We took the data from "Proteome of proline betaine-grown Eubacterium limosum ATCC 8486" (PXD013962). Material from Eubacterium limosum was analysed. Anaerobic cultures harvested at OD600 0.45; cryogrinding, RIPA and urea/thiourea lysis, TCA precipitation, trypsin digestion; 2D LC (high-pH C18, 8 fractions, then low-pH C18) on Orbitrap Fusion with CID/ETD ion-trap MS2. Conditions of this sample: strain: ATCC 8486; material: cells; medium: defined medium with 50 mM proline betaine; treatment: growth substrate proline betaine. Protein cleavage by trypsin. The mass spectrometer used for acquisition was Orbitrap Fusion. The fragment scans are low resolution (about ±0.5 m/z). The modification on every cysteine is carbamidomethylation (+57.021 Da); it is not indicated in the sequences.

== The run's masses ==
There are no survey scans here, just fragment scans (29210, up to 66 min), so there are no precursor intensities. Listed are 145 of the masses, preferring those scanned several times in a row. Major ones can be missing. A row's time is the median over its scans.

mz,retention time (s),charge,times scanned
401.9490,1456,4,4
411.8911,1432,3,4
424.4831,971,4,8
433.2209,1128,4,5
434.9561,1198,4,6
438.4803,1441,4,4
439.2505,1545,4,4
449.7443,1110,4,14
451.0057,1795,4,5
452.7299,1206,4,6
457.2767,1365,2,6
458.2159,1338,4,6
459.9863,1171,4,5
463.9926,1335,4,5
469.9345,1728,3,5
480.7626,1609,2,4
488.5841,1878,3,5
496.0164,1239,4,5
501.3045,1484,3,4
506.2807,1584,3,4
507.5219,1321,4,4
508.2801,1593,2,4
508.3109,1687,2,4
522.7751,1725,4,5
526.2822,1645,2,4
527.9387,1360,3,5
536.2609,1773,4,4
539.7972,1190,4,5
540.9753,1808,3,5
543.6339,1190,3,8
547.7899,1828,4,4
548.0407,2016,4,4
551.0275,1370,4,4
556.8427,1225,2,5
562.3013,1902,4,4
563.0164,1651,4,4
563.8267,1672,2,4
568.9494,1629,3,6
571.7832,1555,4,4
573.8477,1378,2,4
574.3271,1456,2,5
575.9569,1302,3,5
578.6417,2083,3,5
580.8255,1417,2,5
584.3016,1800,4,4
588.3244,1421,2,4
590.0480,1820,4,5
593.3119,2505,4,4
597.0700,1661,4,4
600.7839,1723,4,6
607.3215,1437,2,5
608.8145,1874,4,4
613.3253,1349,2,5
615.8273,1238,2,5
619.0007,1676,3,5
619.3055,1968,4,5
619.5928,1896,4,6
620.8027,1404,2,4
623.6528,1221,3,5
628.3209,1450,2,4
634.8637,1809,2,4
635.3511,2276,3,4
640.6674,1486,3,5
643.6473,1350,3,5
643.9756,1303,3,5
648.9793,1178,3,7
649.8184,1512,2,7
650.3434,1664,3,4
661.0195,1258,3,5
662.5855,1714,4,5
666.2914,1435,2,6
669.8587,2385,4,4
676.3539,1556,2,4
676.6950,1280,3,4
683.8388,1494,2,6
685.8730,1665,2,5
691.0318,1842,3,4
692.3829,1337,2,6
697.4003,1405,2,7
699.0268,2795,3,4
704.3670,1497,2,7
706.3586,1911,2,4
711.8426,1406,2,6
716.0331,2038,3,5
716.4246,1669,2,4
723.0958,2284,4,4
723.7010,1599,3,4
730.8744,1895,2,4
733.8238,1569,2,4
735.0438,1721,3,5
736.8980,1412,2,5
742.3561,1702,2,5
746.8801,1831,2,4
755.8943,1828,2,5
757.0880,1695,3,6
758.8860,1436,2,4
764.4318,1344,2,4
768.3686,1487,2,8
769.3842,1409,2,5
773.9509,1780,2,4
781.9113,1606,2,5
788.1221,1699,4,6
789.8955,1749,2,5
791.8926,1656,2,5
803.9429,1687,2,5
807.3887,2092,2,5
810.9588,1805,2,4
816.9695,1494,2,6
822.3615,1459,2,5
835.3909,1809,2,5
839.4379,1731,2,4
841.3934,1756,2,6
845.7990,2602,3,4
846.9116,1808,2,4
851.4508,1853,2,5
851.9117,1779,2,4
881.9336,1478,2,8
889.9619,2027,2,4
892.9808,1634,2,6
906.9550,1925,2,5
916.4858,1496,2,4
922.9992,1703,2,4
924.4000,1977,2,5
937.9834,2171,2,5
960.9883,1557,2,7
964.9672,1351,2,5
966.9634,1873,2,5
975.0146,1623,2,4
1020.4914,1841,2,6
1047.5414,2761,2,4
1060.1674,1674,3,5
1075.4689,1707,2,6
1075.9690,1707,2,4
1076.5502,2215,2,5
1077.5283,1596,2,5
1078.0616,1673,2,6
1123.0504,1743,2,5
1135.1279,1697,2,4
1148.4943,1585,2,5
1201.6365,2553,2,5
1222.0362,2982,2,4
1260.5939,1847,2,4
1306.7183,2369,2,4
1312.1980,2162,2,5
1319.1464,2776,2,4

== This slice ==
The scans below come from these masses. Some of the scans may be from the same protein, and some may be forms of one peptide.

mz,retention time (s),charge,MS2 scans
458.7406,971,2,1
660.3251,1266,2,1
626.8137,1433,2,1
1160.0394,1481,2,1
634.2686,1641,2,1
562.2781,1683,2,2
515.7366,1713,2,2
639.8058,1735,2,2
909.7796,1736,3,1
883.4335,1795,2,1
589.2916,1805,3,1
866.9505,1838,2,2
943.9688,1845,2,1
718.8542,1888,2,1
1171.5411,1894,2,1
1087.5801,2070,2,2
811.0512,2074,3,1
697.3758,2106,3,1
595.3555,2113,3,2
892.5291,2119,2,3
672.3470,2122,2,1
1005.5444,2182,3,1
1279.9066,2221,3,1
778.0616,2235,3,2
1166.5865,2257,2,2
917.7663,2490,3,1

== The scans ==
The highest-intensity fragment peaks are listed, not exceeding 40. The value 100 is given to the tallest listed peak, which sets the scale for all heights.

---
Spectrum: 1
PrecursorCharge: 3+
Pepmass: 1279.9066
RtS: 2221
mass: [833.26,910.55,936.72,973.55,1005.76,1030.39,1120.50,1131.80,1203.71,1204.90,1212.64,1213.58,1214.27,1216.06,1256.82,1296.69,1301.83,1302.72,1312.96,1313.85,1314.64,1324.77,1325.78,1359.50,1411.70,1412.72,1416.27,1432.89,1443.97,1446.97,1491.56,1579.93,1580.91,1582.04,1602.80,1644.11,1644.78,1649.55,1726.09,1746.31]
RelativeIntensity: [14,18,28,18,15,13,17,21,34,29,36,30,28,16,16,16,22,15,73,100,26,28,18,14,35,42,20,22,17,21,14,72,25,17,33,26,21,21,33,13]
What it could be: not identified

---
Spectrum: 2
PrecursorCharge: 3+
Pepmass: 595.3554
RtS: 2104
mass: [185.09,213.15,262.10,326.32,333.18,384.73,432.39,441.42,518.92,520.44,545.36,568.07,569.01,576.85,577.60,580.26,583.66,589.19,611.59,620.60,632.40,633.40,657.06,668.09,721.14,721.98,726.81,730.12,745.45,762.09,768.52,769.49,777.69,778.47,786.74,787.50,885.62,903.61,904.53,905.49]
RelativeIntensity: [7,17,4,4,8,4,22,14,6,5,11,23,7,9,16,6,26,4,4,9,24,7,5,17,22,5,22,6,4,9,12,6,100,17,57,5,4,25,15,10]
What it could be:
1) VILGAVNTLGTLSIVADK (99%)
Protein: ABC transporter substrate-binding protein (B2M23_20220, A0AAC9QXT1)
Interpreted peaks:
  213.15 b2
  262.10 y2
  326.32 b3
  333.18 y3
  432.39 y4 or b9-H2O²⁺
  441.42 b9²⁺
  520.44 b11²⁺
  545.36 y5
  568.07 b12-H2O²⁺
  576.85 b12²⁺
  611.59 b13-H2O²⁺
  620.60 b13²⁺
  632.40 y6
  633.40 y6 M+1
  657.06 y13-H2O²⁺
  668.09 b14-H2O²⁺
  721.14 y15-H2O²⁺
  726.81 b15²⁺
  730.12 y15²⁺
  745.45 y7
  762.09 b16²⁺
  768.52 b8
  769.49 b8 M+1
  777.69 y16-H2O²⁺
  786.74 y16²⁺
  885.62 y9-H2O
  903.61 y9
  904.53 y9 M+1

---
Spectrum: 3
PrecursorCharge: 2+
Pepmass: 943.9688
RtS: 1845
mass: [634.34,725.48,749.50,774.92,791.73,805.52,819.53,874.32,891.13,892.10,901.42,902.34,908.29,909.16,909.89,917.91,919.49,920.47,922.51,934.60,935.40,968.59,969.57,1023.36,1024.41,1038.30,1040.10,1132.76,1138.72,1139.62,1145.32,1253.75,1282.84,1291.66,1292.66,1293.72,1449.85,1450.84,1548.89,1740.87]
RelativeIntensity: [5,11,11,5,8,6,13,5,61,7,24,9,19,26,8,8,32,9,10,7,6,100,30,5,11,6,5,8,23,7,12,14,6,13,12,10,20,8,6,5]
What it could be:
1) GYGCPVDGLPGPLTDAAVK (90%)
Protein: Zinc D-Ala-D-Ala carboxypeptidase (B2M23_00665, A0AAC9W0R8)
Interpreted peaks:
  634.34 b6
  725.48 y15²⁺
  749.50 b7
  805.52 y16²⁺
  901.42 b9-H2O
  902.34 b9-H2O M+1
  919.49 b9
  920.47 b9 M+1
  968.59 y10
  969.57 y10 M+1
  1138.72 y12
  1139.62 y12 M+1
  1253.75 y13
  1449.85 y15
  1450.84 y15 M+1
  1740.87 b18

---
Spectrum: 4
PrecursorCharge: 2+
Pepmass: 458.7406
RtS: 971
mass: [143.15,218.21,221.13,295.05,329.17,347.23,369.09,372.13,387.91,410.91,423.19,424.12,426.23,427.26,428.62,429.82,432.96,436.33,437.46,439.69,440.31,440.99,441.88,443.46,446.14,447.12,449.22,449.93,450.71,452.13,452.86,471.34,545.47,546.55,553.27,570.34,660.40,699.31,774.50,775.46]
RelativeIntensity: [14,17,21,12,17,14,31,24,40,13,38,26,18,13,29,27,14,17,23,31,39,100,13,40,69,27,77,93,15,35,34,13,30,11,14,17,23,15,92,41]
What it could be:
1) AANDVVEAK (99%)
Protein: ABC transporter substrate-binding protein (B2M23_20220, A0AAC9QXT1)
Interpreted peaks:
  143.15 b2
  218.21 y2
  329.17 y3-H2O
  347.23 y3
  372.13 b4
  387.91 y7²⁺
  423.19 y8²⁺
  446.14 y4
  447.12 y4 M+1
  449.93 precursor-H2O²⁺
  471.34 b5
  545.47 y5
  546.55 y5 M+1
  553.27 b6-NH3
  570.34 b6
  660.40 y6
  699.31 b7
  774.50 y7
  775.46 y7 M+1

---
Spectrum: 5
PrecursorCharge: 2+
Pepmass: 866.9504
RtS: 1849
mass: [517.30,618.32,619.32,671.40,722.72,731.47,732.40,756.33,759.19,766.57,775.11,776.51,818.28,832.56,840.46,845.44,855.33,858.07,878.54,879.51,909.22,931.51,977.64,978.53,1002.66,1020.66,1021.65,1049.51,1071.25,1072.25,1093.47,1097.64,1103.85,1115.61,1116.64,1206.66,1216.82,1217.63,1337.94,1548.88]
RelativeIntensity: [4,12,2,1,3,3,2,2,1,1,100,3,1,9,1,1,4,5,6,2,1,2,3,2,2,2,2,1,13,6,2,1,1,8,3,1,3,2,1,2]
What it could be:
1) AIPNCSIVFITPSDAK (90%)
Protein: ABC transporter substrate-binding protein (B2M23_20220, A0AAC9QXT1)
Interpreted peaks:
  517.30 y5
  618.32 y6
  619.32 y6 M+1
  731.47 y7
  732.40 y7 M+1
  775.11 y14²⁺
  858.07 precursor-H2O²⁺
  878.54 y8
  879.51 y8 M+1
  977.64 y9
  978.53 y9 M+1
  1097.64 b10-H2O
  1115.61 b10
  1116.64 b10 M+1
  1216.82 b11
  1217.63 b11 M+1

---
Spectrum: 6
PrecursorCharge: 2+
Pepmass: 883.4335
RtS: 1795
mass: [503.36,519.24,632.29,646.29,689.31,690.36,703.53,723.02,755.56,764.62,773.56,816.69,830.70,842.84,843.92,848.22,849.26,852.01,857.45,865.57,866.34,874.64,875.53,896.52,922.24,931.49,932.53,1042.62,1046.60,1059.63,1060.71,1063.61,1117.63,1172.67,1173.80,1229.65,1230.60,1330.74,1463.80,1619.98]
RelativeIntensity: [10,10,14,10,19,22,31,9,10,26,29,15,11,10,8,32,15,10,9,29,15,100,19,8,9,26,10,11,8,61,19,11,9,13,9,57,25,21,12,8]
What it could be:
1) GYTNTGIQDIAEEAGVK (99%)
Protein: Helix-turn-helix domain containing protein (B2M23_20245, A0AAC9W5E8)
Interpreted peaks:
  503.36 y5
  519.24 b5-H2O
  632.29 y6
  689.31 b7-H2O
  690.36 b7-NH3
  703.53 y7
  723.02 y14²⁺
  764.62 y15-H2O²⁺
  773.56 y15²⁺
  816.69 y8
  874.64 precursor-H2O²⁺
  931.49 y9
  1042.62 y10-NH3
  1046.60 b10-NH3
  1059.63 y10
  1060.71 y10 M+1
  1063.61 b10
  1117.63 b11-NH3
  1172.67 y11
  1173.80 y11 M+1
  1229.65 y12
  1230.60 y12 M+1
  1330.74 y13
  1463.80 b14
  1619.98 b16

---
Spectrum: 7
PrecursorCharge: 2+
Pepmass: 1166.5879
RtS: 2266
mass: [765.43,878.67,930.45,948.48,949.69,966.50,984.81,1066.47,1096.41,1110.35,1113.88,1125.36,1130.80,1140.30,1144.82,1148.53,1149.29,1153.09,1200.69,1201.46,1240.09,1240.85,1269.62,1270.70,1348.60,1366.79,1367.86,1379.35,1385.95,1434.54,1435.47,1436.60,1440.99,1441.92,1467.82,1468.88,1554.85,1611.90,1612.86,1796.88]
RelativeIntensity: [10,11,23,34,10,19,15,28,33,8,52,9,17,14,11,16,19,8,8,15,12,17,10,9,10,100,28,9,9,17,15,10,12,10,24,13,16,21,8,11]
What it could be:
1) TVYATGQGSTPEYVLNYLLDK (99%)
Protein: ABC transporter substrate-binding protein (B2M23_20220, A0AAC9QXT1)
Interpreted peaks:
  765.43 y6
  878.67 y7
  948.48 b10-H2O
  966.50 b10
  1066.47 y19²⁺
  1269.62 y10
  1270.70 y10 M+1
  1366.79 y11
  1367.86 y11 M+1
  1467.82 y12
  1468.88 y12 M+1
  1554.85 y13
  1611.90 y14
  1612.86 y14 M+1
  1796.88 y16

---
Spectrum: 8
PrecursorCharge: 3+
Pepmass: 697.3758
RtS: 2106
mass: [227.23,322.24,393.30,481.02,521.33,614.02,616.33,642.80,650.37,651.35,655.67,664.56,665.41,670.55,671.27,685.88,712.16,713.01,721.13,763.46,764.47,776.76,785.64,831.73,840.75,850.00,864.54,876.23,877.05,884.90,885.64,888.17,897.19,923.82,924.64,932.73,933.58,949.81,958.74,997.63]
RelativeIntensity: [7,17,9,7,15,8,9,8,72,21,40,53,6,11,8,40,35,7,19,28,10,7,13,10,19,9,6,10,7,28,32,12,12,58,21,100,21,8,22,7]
What it could be:
1) ILAIDKETLDNTIEQAFR (99%)
Protein: Helix-turn-helix domain containing protein (B2M23_20245, A0AAC9W5E8)
Interpreted peaks:
  227.23 b2
  322.24 y2
  393.30 y3
  521.33 y4
  614.02 b11²⁺
  650.37 y5
  651.35 y5 M+1
  655.67 b12-H2O²⁺
  664.56 b12²⁺
  712.16 b13-H2O²⁺
  721.13 b13²⁺
  763.46 y6
  764.47 y6 M+1
  785.64 b14²⁺
  840.75 y14²⁺ or b15-H2O²⁺
  864.54 y7
  876.23 b16-H2O²⁺
  884.90 b16²⁺
  888.17 y15-H2O²⁺
  897.19 y15²⁺
  932.73 y16²⁺
  958.74 b17²⁺
  997.63 b9

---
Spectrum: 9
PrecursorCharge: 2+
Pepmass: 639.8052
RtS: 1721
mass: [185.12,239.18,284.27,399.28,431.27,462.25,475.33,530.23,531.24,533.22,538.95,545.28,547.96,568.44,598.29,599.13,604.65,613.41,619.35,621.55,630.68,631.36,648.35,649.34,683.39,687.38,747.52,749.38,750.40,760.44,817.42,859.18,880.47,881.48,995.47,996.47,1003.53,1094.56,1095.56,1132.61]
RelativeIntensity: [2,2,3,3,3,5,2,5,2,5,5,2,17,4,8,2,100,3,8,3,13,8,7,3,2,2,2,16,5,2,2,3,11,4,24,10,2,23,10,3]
What it could be:
1) LAVDMTDAWEK (99%)
Protein: ABC transporter substrate-binding protein (B2M23_20220, A0AAC9QXT1)
Interpreted peaks:
  185.12 b2
  284.27 b3
  399.28 b4
  462.25 y3
  530.23 b5
  531.24 b5 M+1
  533.22 y4
  547.96 y9²⁺
  613.41 b6-H2O
  630.68 precursor-H2O²⁺
  648.35 y5
  649.34 y5 M+1
  749.38 y6
  750.40 y6 M+1
  817.42 b8
  880.47 y7
  881.48 y7 M+1
  995.47 y8
  996.47 y8 M+1
  1003.53 b9
  1094.56 y9
  1095.56 y9 M+1
  1132.61 b10

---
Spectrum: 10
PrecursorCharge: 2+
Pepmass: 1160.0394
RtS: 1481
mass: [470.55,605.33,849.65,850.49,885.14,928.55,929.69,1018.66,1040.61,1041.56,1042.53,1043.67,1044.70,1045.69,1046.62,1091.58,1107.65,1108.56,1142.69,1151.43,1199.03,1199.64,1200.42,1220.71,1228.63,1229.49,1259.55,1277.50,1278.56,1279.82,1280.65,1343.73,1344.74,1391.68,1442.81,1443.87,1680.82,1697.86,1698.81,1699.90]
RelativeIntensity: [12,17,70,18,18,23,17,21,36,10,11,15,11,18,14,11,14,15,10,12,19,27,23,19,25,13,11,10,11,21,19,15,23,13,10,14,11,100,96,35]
What it could be:
1) LCNYAPGTVDGQDGPETQAAVR (90%)
Protein: Zinc D-Ala-D-Ala carboxypeptidase (B2M23_00665, A0AAC9W0R8)
Interpreted peaks:
  605.33 b5-NH3
  849.65 y17²⁺
  885.14 y18²⁺
  928.55 y9
  929.69 y9 M+1
  1043.67 y10
  1044.70 y10 M+1
  1091.58 b10
  1228.63 y12
  1229.49 y12 M+1
  1259.55 b12-NH3
  1343.73 y13
  1391.68 b13
  1442.81 y14
  1680.82 y17-NH3
  1697.86 y17
  1698.81 y17 M+1

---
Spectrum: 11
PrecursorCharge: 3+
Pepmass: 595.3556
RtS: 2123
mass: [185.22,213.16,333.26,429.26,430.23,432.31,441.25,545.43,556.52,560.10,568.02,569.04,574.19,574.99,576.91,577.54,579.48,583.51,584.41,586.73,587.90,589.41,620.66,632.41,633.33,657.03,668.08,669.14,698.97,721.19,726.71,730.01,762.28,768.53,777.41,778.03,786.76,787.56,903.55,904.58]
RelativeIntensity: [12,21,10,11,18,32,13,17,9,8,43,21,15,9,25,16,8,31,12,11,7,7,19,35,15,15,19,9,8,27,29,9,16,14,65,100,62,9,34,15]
The same precursor as scan 2 and at about the same time. Shared peaks include scan 2's b15²⁺, b16²⁺, y3, y5, y6, y9, y15²⁺ and y16²⁺.
What it could be:
1) VILGAVNTLGTLSIVADK (90%)
Protein: ABC transporter substrate-binding protein (B2M23_20220, A0AAC9QXT1)
Interpreted peaks:
  185.22 a2
  213.16 b2
  333.26 y3
  432.31 y4
  441.25 b9²⁺
  545.43 y5
  568.02 b12-H2O²⁺
  576.91 b12²⁺
  589.41 precursor-H2O³⁺
  620.66 b13²⁺
  632.41 y6
  633.33 y6 M+1
  657.03 y13-H2O²⁺
  668.08 b14-H2O²⁺
  726.71 b15²⁺
  730.01 y15²⁺
  762.28 b16²⁺
  768.53 b8
  786.76 y16²⁺
  903.55 y9
  904.58 y9 M+1

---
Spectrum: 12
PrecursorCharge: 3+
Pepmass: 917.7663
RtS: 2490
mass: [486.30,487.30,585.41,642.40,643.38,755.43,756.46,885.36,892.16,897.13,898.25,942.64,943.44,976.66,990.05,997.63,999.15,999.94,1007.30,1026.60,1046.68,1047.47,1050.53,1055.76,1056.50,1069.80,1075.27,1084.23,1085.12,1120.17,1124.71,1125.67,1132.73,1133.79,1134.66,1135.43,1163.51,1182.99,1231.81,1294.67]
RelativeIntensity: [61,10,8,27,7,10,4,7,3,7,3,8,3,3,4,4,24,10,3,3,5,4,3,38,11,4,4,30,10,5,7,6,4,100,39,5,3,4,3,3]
What it could be: unidentified

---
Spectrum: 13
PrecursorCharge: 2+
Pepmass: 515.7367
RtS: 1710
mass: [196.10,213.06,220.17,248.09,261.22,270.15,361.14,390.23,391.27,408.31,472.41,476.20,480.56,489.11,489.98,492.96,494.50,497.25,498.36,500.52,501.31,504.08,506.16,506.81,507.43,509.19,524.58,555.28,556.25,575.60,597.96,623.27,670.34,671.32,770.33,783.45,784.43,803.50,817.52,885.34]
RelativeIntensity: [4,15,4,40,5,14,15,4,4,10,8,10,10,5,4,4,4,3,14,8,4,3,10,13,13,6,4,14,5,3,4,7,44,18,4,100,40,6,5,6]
What it could be:
1) SCLDFFNK (99%)
Protein: Helix-turn-helix domain containing protein (B2M23_20245, A0AAC9W5E8)
Interpreted peaks:
  220.17 a2
  248.09 b2
  261.22 y2
  361.14 b3
  390.23 y3-H2O
  391.27 y3-NH3
  408.31 y3
  472.41 y7²⁺
  476.20 b4
  506.81 precursor-H2O²⁺
  555.28 y4
  556.25 y4 M+1
  623.27 b5
  670.34 y5
  671.32 y5 M+1
  770.33 b6
  783.45 y6
  784.43 y6 M+1

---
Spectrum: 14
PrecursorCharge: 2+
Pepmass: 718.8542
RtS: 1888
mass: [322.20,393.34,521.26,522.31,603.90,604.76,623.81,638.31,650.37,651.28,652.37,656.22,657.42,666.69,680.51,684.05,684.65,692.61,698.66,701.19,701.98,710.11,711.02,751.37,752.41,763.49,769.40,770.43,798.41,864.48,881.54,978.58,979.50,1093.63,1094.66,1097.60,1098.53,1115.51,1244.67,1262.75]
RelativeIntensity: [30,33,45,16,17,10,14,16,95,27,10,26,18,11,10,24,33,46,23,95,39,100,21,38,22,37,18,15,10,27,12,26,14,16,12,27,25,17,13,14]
Relative to scan 8, this peptide measures about 653.41 Da lighter. Shared peaks include scan 8's y2, y3, y4, y5, y6 and y7.
What it could be:
1) ETLDNTIEQAFR (99%)
Protein: Helix-turn-helix domain containing protein (B2M23_20245, A0AAC9W5E8)
Interpreted peaks:
  322.20 y2
  393.34 y3
  521.26 y4
  522.31 y4 M+1
  603.90 y10²⁺
  650.37 y5
  651.28 y5 M+1
  710.11 precursor-H2O²⁺
  763.49 y6
  769.40 b7-H2O
  864.48 y7
  978.58 y8
  979.50 y8 M+1
  1093.63 y9
  1094.66 y9 M+1
  1097.60 b10-H2O
  1115.51 b10
  1244.67 b11-H2O
  1262.75 b11

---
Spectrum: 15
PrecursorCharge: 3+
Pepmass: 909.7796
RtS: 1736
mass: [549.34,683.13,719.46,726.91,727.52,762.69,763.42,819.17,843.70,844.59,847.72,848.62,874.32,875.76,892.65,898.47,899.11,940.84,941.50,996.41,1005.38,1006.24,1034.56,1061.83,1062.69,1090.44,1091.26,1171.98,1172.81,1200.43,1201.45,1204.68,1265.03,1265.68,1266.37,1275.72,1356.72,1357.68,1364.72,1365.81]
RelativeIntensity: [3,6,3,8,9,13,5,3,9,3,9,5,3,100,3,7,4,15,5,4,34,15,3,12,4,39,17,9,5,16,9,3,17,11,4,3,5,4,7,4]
What it could be:
1) AQEGYGIEADGIAGPVTTEHLSEQVR (90%)
Protein: Zinc D-Ala-D-Ala carboxypeptidase (B2M23_00665, A0AAC9W0R8)
Interpreted peaks:
  549.34 b5
  719.46 b7
  726.91 y13²⁺
  762.69 y14²⁺
  819.17 y15²⁺
  843.70 y24³⁺
  847.72 y16²⁺
  940.84 y18²⁺
  1005.38 y19²⁺
  1034.56 b10
  1061.83 y20²⁺
  1090.44 y21²⁺
  1171.98 y22²⁺
  1200.43 y23²⁺
  1204.68 b12
  1265.03 y24²⁺
  1275.72 b13

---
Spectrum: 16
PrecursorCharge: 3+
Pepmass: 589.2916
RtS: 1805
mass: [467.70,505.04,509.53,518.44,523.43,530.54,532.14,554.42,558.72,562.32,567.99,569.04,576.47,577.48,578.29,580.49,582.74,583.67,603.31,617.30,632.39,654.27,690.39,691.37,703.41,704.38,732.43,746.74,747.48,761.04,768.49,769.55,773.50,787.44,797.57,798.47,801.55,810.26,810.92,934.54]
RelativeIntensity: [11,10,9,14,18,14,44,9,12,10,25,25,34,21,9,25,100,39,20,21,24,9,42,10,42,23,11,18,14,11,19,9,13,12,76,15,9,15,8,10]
What it could be:
1) GYTNTGIQDIAEEAGVK (90%)
Protein: Helix-turn-helix domain containing protein (B2M23_20245, A0AAC9W5E8)
Interpreted peaks:
  530.54 y10²⁺
  532.14 b10²⁺
  567.99 b11²⁺
  632.39 y6 or b12²⁺
  690.39 b7-NH3
  691.37 b7-NH3 M+1
  703.41 y7
  704.38 y7 M+1
  732.43 b14²⁺
  761.04 b15²⁺
  773.50 y15²⁺

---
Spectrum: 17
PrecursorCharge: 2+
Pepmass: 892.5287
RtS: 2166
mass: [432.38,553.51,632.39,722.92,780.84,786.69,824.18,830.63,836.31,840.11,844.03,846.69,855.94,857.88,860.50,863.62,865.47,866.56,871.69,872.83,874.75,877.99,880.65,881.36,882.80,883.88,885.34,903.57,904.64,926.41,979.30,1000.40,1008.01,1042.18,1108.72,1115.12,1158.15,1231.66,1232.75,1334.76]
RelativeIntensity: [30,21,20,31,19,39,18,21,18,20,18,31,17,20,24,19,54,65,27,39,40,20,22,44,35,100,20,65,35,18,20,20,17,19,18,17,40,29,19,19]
The same neutral mass as scan 2, in a different charge state. Recurring here: scan 2's y6, y9 and y16²⁺.
What it could be:
1) VILGAVNTLGTLSIVADK (90%)
Protein: ABC transporter substrate-binding protein (B2M23_20220, A0AAC9QXT1)
Interpreted peaks:
  432.38 y4
  553.51 b6
  632.39 y6
  786.69 y16²⁺
  846.69 y8
  863.62 b9-H2O
  881.36 b9
  883.88 precursor-H2O²⁺
  903.57 y9
  904.64 y9 M+1
  1231.66 y12
  1232.75 y12 M+1
  1334.76 b14-H2O

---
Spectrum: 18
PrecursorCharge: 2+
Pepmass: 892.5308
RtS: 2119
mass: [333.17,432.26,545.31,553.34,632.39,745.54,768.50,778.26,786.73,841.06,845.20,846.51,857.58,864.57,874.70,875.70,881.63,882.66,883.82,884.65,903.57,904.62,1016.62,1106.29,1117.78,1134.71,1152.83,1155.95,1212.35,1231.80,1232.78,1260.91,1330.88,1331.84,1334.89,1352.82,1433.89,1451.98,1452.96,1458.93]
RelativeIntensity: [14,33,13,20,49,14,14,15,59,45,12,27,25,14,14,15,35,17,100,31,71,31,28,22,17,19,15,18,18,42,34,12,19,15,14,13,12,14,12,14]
Same neutral mass as scan 11, at another charge and at about the same time. Shared peaks include scan 11's b8, y3, y4, y5, y6, y9 and y16²⁺.
What it could be:
1) VILGAVNTLGTLSIVADK (99%)
Protein: ABC transporter substrate-binding protein (B2M23_20220, A0AAC9QXT1)
Interpreted peaks:
  333.17 y3
  432.26 y4
  545.31 y5
  553.34 b6
  632.39 y6
  745.54 y7
  768.50 b8
  786.73 y16²⁺
  846.51 y8
  864.57 b9-NH3
  881.63 b9
  882.66 b9 M+1
  883.82 precursor-H2O²⁺
  903.57 y9
  904.62 y9 M+1
  1016.62 y10
  1117.78 y11
  1134.71 b12-H2O
  1152.83 b12
  1231.80 y12
  1232.78 y12 M+1
  1330.88 y13
  1331.84 y13 M+1
  1334.89 b14-H2O
  1352.82 b14
  1433.89 b15-H2O
  1451.98 b15
  1452.96 b15 M+1
  1458.93 y15

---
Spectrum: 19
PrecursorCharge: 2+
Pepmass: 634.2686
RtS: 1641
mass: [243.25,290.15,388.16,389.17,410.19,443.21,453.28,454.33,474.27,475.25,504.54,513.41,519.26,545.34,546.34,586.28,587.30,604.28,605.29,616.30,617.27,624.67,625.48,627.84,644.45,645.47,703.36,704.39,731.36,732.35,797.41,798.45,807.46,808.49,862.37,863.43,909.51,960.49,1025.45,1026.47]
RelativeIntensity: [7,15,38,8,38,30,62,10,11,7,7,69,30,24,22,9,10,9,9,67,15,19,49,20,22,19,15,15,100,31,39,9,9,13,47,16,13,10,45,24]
What it could be:
1) EIYMDYYDR (99%)
Protein: Helix-turn-helix domain containing protein (B2M23_20245, A0AAC9W5E8)
Interpreted peaks:
  243.25 b2
  290.15 y2
  388.16 b3-H2O
  453.28 y3
  454.33 y3 M+1
  513.41 y7²⁺
  519.26 b4-H2O
  616.30 y4
  617.27 y4 M+1
  625.48 precursor-H2O²⁺
  731.36 y5
  732.35 y5 M+1
  797.41 b6-H2O
  798.45 b6-H2O M+1
  862.37 y6
  863.43 y6 M+1
  960.49 b7-H2O
  1025.45 y7
  1026.47 y7 M+1

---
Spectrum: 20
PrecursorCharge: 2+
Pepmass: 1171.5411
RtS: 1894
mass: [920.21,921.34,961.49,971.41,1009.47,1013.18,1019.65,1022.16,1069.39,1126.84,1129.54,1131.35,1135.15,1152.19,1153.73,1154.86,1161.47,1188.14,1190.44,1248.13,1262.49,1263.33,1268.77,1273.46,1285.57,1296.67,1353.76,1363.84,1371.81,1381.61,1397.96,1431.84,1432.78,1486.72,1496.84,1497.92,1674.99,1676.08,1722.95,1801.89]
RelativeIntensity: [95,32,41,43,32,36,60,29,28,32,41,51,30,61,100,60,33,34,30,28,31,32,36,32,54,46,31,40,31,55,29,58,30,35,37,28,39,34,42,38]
What it could be:
1) AADIAVYAAN[Deamidated]GYTVDEVADAGER (55%)
Protein: Zinc D-Ala-D-Ala carboxypeptidase (B2M23_00665, A0AAC9W0R8), if the peptide is right
Interpreted peaks:
  961.49 y9 or b10
  1161.47 y11
  1381.61 y13
  1496.84 y14
  1497.92 y14 M+1
  1801.89 y17

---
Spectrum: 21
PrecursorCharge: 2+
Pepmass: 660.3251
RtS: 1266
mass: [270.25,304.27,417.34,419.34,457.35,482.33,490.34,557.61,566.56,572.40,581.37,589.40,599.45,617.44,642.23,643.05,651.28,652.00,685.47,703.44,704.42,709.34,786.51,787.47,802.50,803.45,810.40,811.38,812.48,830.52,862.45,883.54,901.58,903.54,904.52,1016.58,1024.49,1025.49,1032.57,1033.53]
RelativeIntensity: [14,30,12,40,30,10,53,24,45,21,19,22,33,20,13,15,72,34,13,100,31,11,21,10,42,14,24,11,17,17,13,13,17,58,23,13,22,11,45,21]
What it could be:
1) TSVETVNVADER (99%)
Protein: ABC transporter substrate-binding protein (B2M23_20220, A0AAC9QXT1)
Interpreted peaks:
  270.25 b3-H2O
  304.27 y2
  417.34 b4
  419.34 y3
  490.34 y4
  566.56 y10²⁺
  572.40 y5-NH3
  589.40 y5
  599.45 b6-H2O
  617.44 b6
  651.28 precursor-H2O²⁺
  703.44 y6
  704.42 y6 M+1
  802.50 y7
  803.45 y7 M+1
  812.48 b8-H2O
  830.52 b8
  883.54 b9-H2O
  901.58 b9
  903.54 y8
  904.52 y8 M+1
  1016.58 b10
  1032.57 y9
  1033.53 y9 M+1

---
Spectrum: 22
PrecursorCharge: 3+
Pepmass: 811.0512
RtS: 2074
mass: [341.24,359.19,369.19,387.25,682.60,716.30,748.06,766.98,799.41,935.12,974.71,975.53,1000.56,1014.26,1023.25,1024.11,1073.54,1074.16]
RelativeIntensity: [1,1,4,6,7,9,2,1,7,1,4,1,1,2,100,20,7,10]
What it could be:
1) N[Deamidated]GLTPGTDVTIEWFGEHSEAAAK (60%)
Protein: ABC transporter substrate-binding protein (B2M23_20220, A0AAC9QXT1), if the peptide is right
Interpreted peaks:
  369.19 b4-H2O
  387.25 b4
  682.60 y19³⁺
  716.30 y20³⁺
  974.71 y18²⁺
  1023.25 y19²⁺
  1073.54 y20²⁺

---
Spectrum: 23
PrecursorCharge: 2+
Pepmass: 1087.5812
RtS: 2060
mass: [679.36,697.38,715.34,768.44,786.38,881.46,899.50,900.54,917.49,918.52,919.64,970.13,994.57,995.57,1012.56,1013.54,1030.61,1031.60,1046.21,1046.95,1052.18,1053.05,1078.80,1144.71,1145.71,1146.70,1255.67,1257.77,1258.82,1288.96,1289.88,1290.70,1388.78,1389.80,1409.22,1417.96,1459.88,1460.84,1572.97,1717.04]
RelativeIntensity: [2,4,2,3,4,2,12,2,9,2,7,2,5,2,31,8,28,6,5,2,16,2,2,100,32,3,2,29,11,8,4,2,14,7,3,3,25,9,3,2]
What it could be:
1) LASGEGSIAMLPQPFATATLAK (90%)
Protein: ABC transporter substrate-binding protein (B2M23_20220, A0AAC9QXT1)
Interpreted peaks:
  697.38 b8-H2O
  715.34 b8
  768.44 b9-H2O
  786.38 b9
  899.50 b10-H2O
  900.54 b10-H2O M+1
  917.49 b10
  918.52 b10 M+1
  919.64 y9
  1012.56 b11-H2O
  1013.54 b11-H2O M+1
  1030.61 b11
  1031.60 b11 M+1
  1078.80 precursor-H2O²⁺
  1144.71 y11
  1145.71 y11 M+1
  1255.67 b13
  1257.77 y12
  1258.82 y12 M+1
  1388.78 y13
  1389.80 y13 M+1
  1459.88 y14
  1460.84 y14 M+1
  1572.97 y15
  1717.04 y17

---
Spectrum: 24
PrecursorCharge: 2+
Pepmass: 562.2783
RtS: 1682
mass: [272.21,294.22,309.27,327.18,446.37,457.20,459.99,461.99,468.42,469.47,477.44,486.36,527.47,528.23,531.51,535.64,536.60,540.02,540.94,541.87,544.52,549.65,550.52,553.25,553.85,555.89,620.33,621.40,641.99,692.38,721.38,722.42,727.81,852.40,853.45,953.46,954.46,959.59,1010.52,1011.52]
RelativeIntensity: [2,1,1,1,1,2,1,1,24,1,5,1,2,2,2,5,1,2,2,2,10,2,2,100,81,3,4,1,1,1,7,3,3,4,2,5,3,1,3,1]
What it could be:
1) LGTMTYYFK (99%)
Protein: Helix-turn-helix domain containing protein (B2M23_20245, A0AAC9W5E8)
Interpreted peaks:
  272.21 b3
  294.22 y2
  457.20 y3
  468.42 y7-H2O²⁺
  477.44 y7²⁺
  553.25 precursor-H2O²⁺
  620.33 y4
  621.40 y4 M+1
  721.38 y5
  722.42 y5 M+1
  852.40 y6
  853.45 y6 M+1
  953.46 y7
  954.46 y7 M+1
  1010.52 y8
  1011.52 y8 M+1

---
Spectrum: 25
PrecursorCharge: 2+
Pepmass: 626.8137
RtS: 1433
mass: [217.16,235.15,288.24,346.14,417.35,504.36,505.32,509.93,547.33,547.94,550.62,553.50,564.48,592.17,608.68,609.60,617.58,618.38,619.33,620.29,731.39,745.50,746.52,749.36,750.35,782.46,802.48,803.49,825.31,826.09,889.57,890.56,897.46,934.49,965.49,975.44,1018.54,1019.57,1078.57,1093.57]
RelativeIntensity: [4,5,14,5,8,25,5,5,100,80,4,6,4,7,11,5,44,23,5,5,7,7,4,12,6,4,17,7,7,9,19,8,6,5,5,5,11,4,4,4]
What it could be:
1) FSESGQLSEIR (99%)
Protein: Helix-turn-helix domain containing protein (B2M23_20245, A0AAC9W5E8)
Interpreted peaks:
  217.16 b2-H2O
  235.15 b2
  288.24 y2
  346.14 b3-H2O
  417.35 y3
  504.36 y4
  505.32 y4 M+1
  509.93 y9²⁺
  553.50 y10²⁺
  731.39 b7-H2O
  745.50 y6
  746.52 y6 M+1
  749.36 b7
  750.35 b7 M+1
  802.48 y7
  803.49 y7 M+1
  889.57 y8
  890.56 y8 M+1
  965.49 b9
  1018.54 y9
  1019.57 y9 M+1
  1078.57 b10

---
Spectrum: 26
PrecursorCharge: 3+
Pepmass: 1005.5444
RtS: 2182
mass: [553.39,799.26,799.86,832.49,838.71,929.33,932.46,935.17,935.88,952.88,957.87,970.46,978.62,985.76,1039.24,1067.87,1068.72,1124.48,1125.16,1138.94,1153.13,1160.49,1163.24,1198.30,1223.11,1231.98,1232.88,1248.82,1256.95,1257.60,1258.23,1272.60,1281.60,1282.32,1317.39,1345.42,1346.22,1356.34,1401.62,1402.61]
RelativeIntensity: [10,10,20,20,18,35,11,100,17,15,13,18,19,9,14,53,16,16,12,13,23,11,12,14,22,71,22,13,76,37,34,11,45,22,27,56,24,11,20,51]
What it could be:
1) VILGAVNTLGTLSIVADKSENINSMADLR (90%)
Protein: ABC transporter substrate-binding protein (B2M23_20220, A0AAC9QXT1)
Interpreted peaks:
  553.39 b6
  932.46 y17²⁺
  935.17 y27³⁺
  1039.24 y19²⁺
  1067.87 y20²⁺
  1124.48 y21²⁺
  1153.13 b23-H2O²⁺
  1231.98 y23²⁺
  1281.60 y24²⁺
  1345.42 y26²⁺
  1401.62 y27²⁺

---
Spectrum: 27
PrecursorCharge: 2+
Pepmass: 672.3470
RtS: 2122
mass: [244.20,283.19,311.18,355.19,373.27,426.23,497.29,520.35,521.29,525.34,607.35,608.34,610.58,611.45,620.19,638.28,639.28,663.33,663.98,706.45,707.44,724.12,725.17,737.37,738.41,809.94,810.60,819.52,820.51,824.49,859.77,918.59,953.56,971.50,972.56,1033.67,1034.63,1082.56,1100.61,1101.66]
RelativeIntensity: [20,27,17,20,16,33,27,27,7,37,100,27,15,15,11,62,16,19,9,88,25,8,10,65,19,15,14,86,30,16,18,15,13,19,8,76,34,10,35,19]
What it could be:
1) YFDVLVSFEPK (99%)
Protein: ABC transporter substrate-binding protein (B2M23_20220, A0AAC9QXT1)
Interpreted peaks:
  244.20 y2
  283.19 a2
  311.18 b2
  355.19 y3-H2O
  373.27 y3
  426.23 b3
  497.29 a4
  520.35 y4
  521.29 y4 M+1
  525.34 b4
  607.35 y5
  608.34 y5 M+1
  638.28 b5
  639.28 b5 M+1
  663.33 precursor-H2O²⁺
  706.45 y6
  707.44 y6 M+1
  737.37 b6
  738.41 b6 M+1
  819.52 y7
  820.51 y7 M+1
  824.49 b7
  918.59 y8
  953.56 b8-H2O
  971.50 b8
  972.56 b8 M+1
  1033.67 y9
  1034.63 y9 M+1
  1082.56 b9-H2O
  1100.61 b9
  1101.66 b9 M+1

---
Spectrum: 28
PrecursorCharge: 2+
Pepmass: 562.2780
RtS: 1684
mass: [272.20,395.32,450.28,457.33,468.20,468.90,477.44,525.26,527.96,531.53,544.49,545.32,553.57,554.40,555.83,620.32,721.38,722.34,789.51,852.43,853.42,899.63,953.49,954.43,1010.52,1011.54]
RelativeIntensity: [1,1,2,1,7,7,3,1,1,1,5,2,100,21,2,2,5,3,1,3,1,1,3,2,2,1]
The same precursor as scan 24 and at about the same time. Shared peaks include that scan's b3, y3, y4, y5, y6, y7 and y7²⁺.
What it could be:
1) LGTMTYYFK (99%)
Protein: Helix-turn-helix domain containing protein (B2M23_20245, A0AAC9W5E8)
Interpreted peaks:
  272.20 b3
  457.33 y3
  468.20 y7-H2O²⁺
  477.44 y7²⁺
  553.57 precursor-H2O²⁺
  620.32 y4
  721.38 y5
  722.34 y5 M+1
  852.43 y6
  853.42 y6 M+1
  953.49 y7
  954.43 y7 M+1

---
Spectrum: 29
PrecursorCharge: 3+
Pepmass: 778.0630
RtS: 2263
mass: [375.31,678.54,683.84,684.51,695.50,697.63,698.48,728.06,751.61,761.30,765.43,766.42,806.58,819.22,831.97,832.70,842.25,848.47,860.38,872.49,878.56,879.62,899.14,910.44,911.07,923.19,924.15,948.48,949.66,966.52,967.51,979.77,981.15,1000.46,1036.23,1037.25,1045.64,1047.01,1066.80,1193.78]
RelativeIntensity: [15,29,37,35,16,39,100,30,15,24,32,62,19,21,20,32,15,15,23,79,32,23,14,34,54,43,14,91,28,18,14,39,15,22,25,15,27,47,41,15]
The same neutral mass as scan 7, in a different charge state and at about the same time. The peaks in common include that scan's b10, y6, y7 and y19²⁺.
What it could be:
1) TVYATGQGSTPEYVLNYLLDK (90%)
Protein: ABC transporter substrate-binding protein (B2M23_20220, A0AAC9QXT1)
Interpreted peaks:
  375.31 y3
  678.54 b13²⁺
  683.84 y11²⁺
  728.06 b14²⁺
  761.30 b8-NH3
  765.43 y6
  806.58 y14²⁺
  832.70 b16-H2O²⁺
  848.47 b9-NH3
  860.38 y7-H2O
  878.56 y7
  879.62 y7 M+1
  899.14 y16²⁺
  923.19 b17²⁺
  966.52 b10
  979.77 b18²⁺
  1036.23 b19²⁺
  1066.80 y19²⁺

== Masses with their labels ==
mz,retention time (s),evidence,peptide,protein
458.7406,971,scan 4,AANDVVEAK,ABC transporter substrate-binding protein (A0AAC9QXT1)
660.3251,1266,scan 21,TSVETVNVADER,ABC transporter substrate-binding protein (A0AAC9QXT1)
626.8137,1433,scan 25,FSESGQLSEIR,Helix-turn-helix domain containing protein (A0AAC9W5E8)
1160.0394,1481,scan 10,LCNYAPGTVDGQDGPETQAAVR,Zinc D-Ala-D-Ala carboxypeptidase (A0AAC9W0R8)
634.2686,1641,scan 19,EIYMDYYDR,Helix-turn-helix domain containing protein (A0AAC9W5E8)
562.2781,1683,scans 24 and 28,LGTMTYYFK,Helix-turn-helix domain containing protein (A0AAC9W5E8)
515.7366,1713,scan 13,SCLDFFNK,Helix-turn-helix domain containing protein (A0AAC9W5E8)
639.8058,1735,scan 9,LAVDMTDAWEK,ABC transporter substrate-binding protein (A0AAC9QXT1)
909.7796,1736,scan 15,AQEGYGIEADGIAGPVTTEHLSEQVR,Zinc D-Ala-D-Ala carboxypeptidase (A0AAC9W0R8)
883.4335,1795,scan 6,GYTNTGIQDIAEEAGVK,Helix-turn-helix domain containing protein (A0AAC9W5E8)
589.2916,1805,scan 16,GYTNTGIQDIAEEAGVK,Helix-turn-helix domain containing protein (A0AAC9W5E8)
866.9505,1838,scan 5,AIPNCSIVFITPSDAK,ABC transporter substrate-binding protein (A0AAC9QXT1)
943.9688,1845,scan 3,GYGCPVDGLPGPLTDAAVK,Zinc D-Ala-D-Ala carboxypeptidase (A0AAC9W0R8)
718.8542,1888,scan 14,ETLDNTIEQAFR,Helix-turn-helix domain containing protein (A0AAC9W5E8)
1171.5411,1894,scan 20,AADIAVYAAN[Deamidated]GYTVDEVADAGER (uncertain),"Zinc D-Ala-D-Ala carboxypeptidase (A0AAC9W0R8), if the peptide is right"
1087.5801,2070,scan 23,LASGEGSIAMLPQPFATATLAK,ABC transporter substrate-binding protein (A0AAC9QXT1)
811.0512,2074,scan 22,N[Deamidated]GLTPGTDVTIEWFGEHSEAAAK (uncertain),"ABC transporter substrate-binding protein (A0AAC9QXT1), if the peptide is right"
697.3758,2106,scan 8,ILAIDKETLDNTIEQAFR,Helix-turn-helix domain containing protein (A0AAC9W5E8)
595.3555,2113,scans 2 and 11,VILGAVNTLGTLSIVADK,ABC transporter substrate-binding protein (A0AAC9QXT1)
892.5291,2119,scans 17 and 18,VILGAVNTLGTLSIVADK,ABC transporter substrate-binding protein (A0AAC9QXT1)
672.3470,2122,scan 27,YFDVLVSFEPK,ABC transporter substrate-binding protein (A0AAC9QXT1)
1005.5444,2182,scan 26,VILGAVNTLGTLSIVADKSENINSMADLR,ABC transporter substrate-binding protein (A0AAC9QXT1)
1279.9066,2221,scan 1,unknown,-
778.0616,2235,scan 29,TVYATGQGSTPEYVLNYLLDK,ABC transporter substrate-binding protein (A0AAC9QXT1)
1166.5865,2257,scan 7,TVYATGQGSTPEYVLNYLLDK,ABC transporter substrate-binding protein (A0AAC9QXT1)
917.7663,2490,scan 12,unknown,-

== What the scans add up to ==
- Scans 2, 4, 5, 7, 9, 11, 17, 18, 21, 23, 26, 27 and 29: 9 peptides of ABC transporter substrate-binding protein (B2M23_20220, A0AAC9QXT1). These scans cover residues 109-137, 140-160, 184-205, 211-221, 256-276, 287-302 and 308-318 of its 334 residues. Scan 22 may belong here too.
- Scans 3, 10 and 15: 3 peptides of Zinc D-Ala-D-Ala carboxypeptidase (B2M23_00665, A0AAC9W0R8). These scans cover residues 14-35, 37-62 and 72-90 of its 244 residues. Scan 20 may belong here too.
- Scans 6, 8, 13, 14, 16, 19, 24, 25 and 28: 7 peptides of Helix-turn-helix domain containing protein (B2M23_20245, A0AAC9W5E8). These scans cover residues 28-53, 132-139, 159-167 and 187-215 of its 218 residues.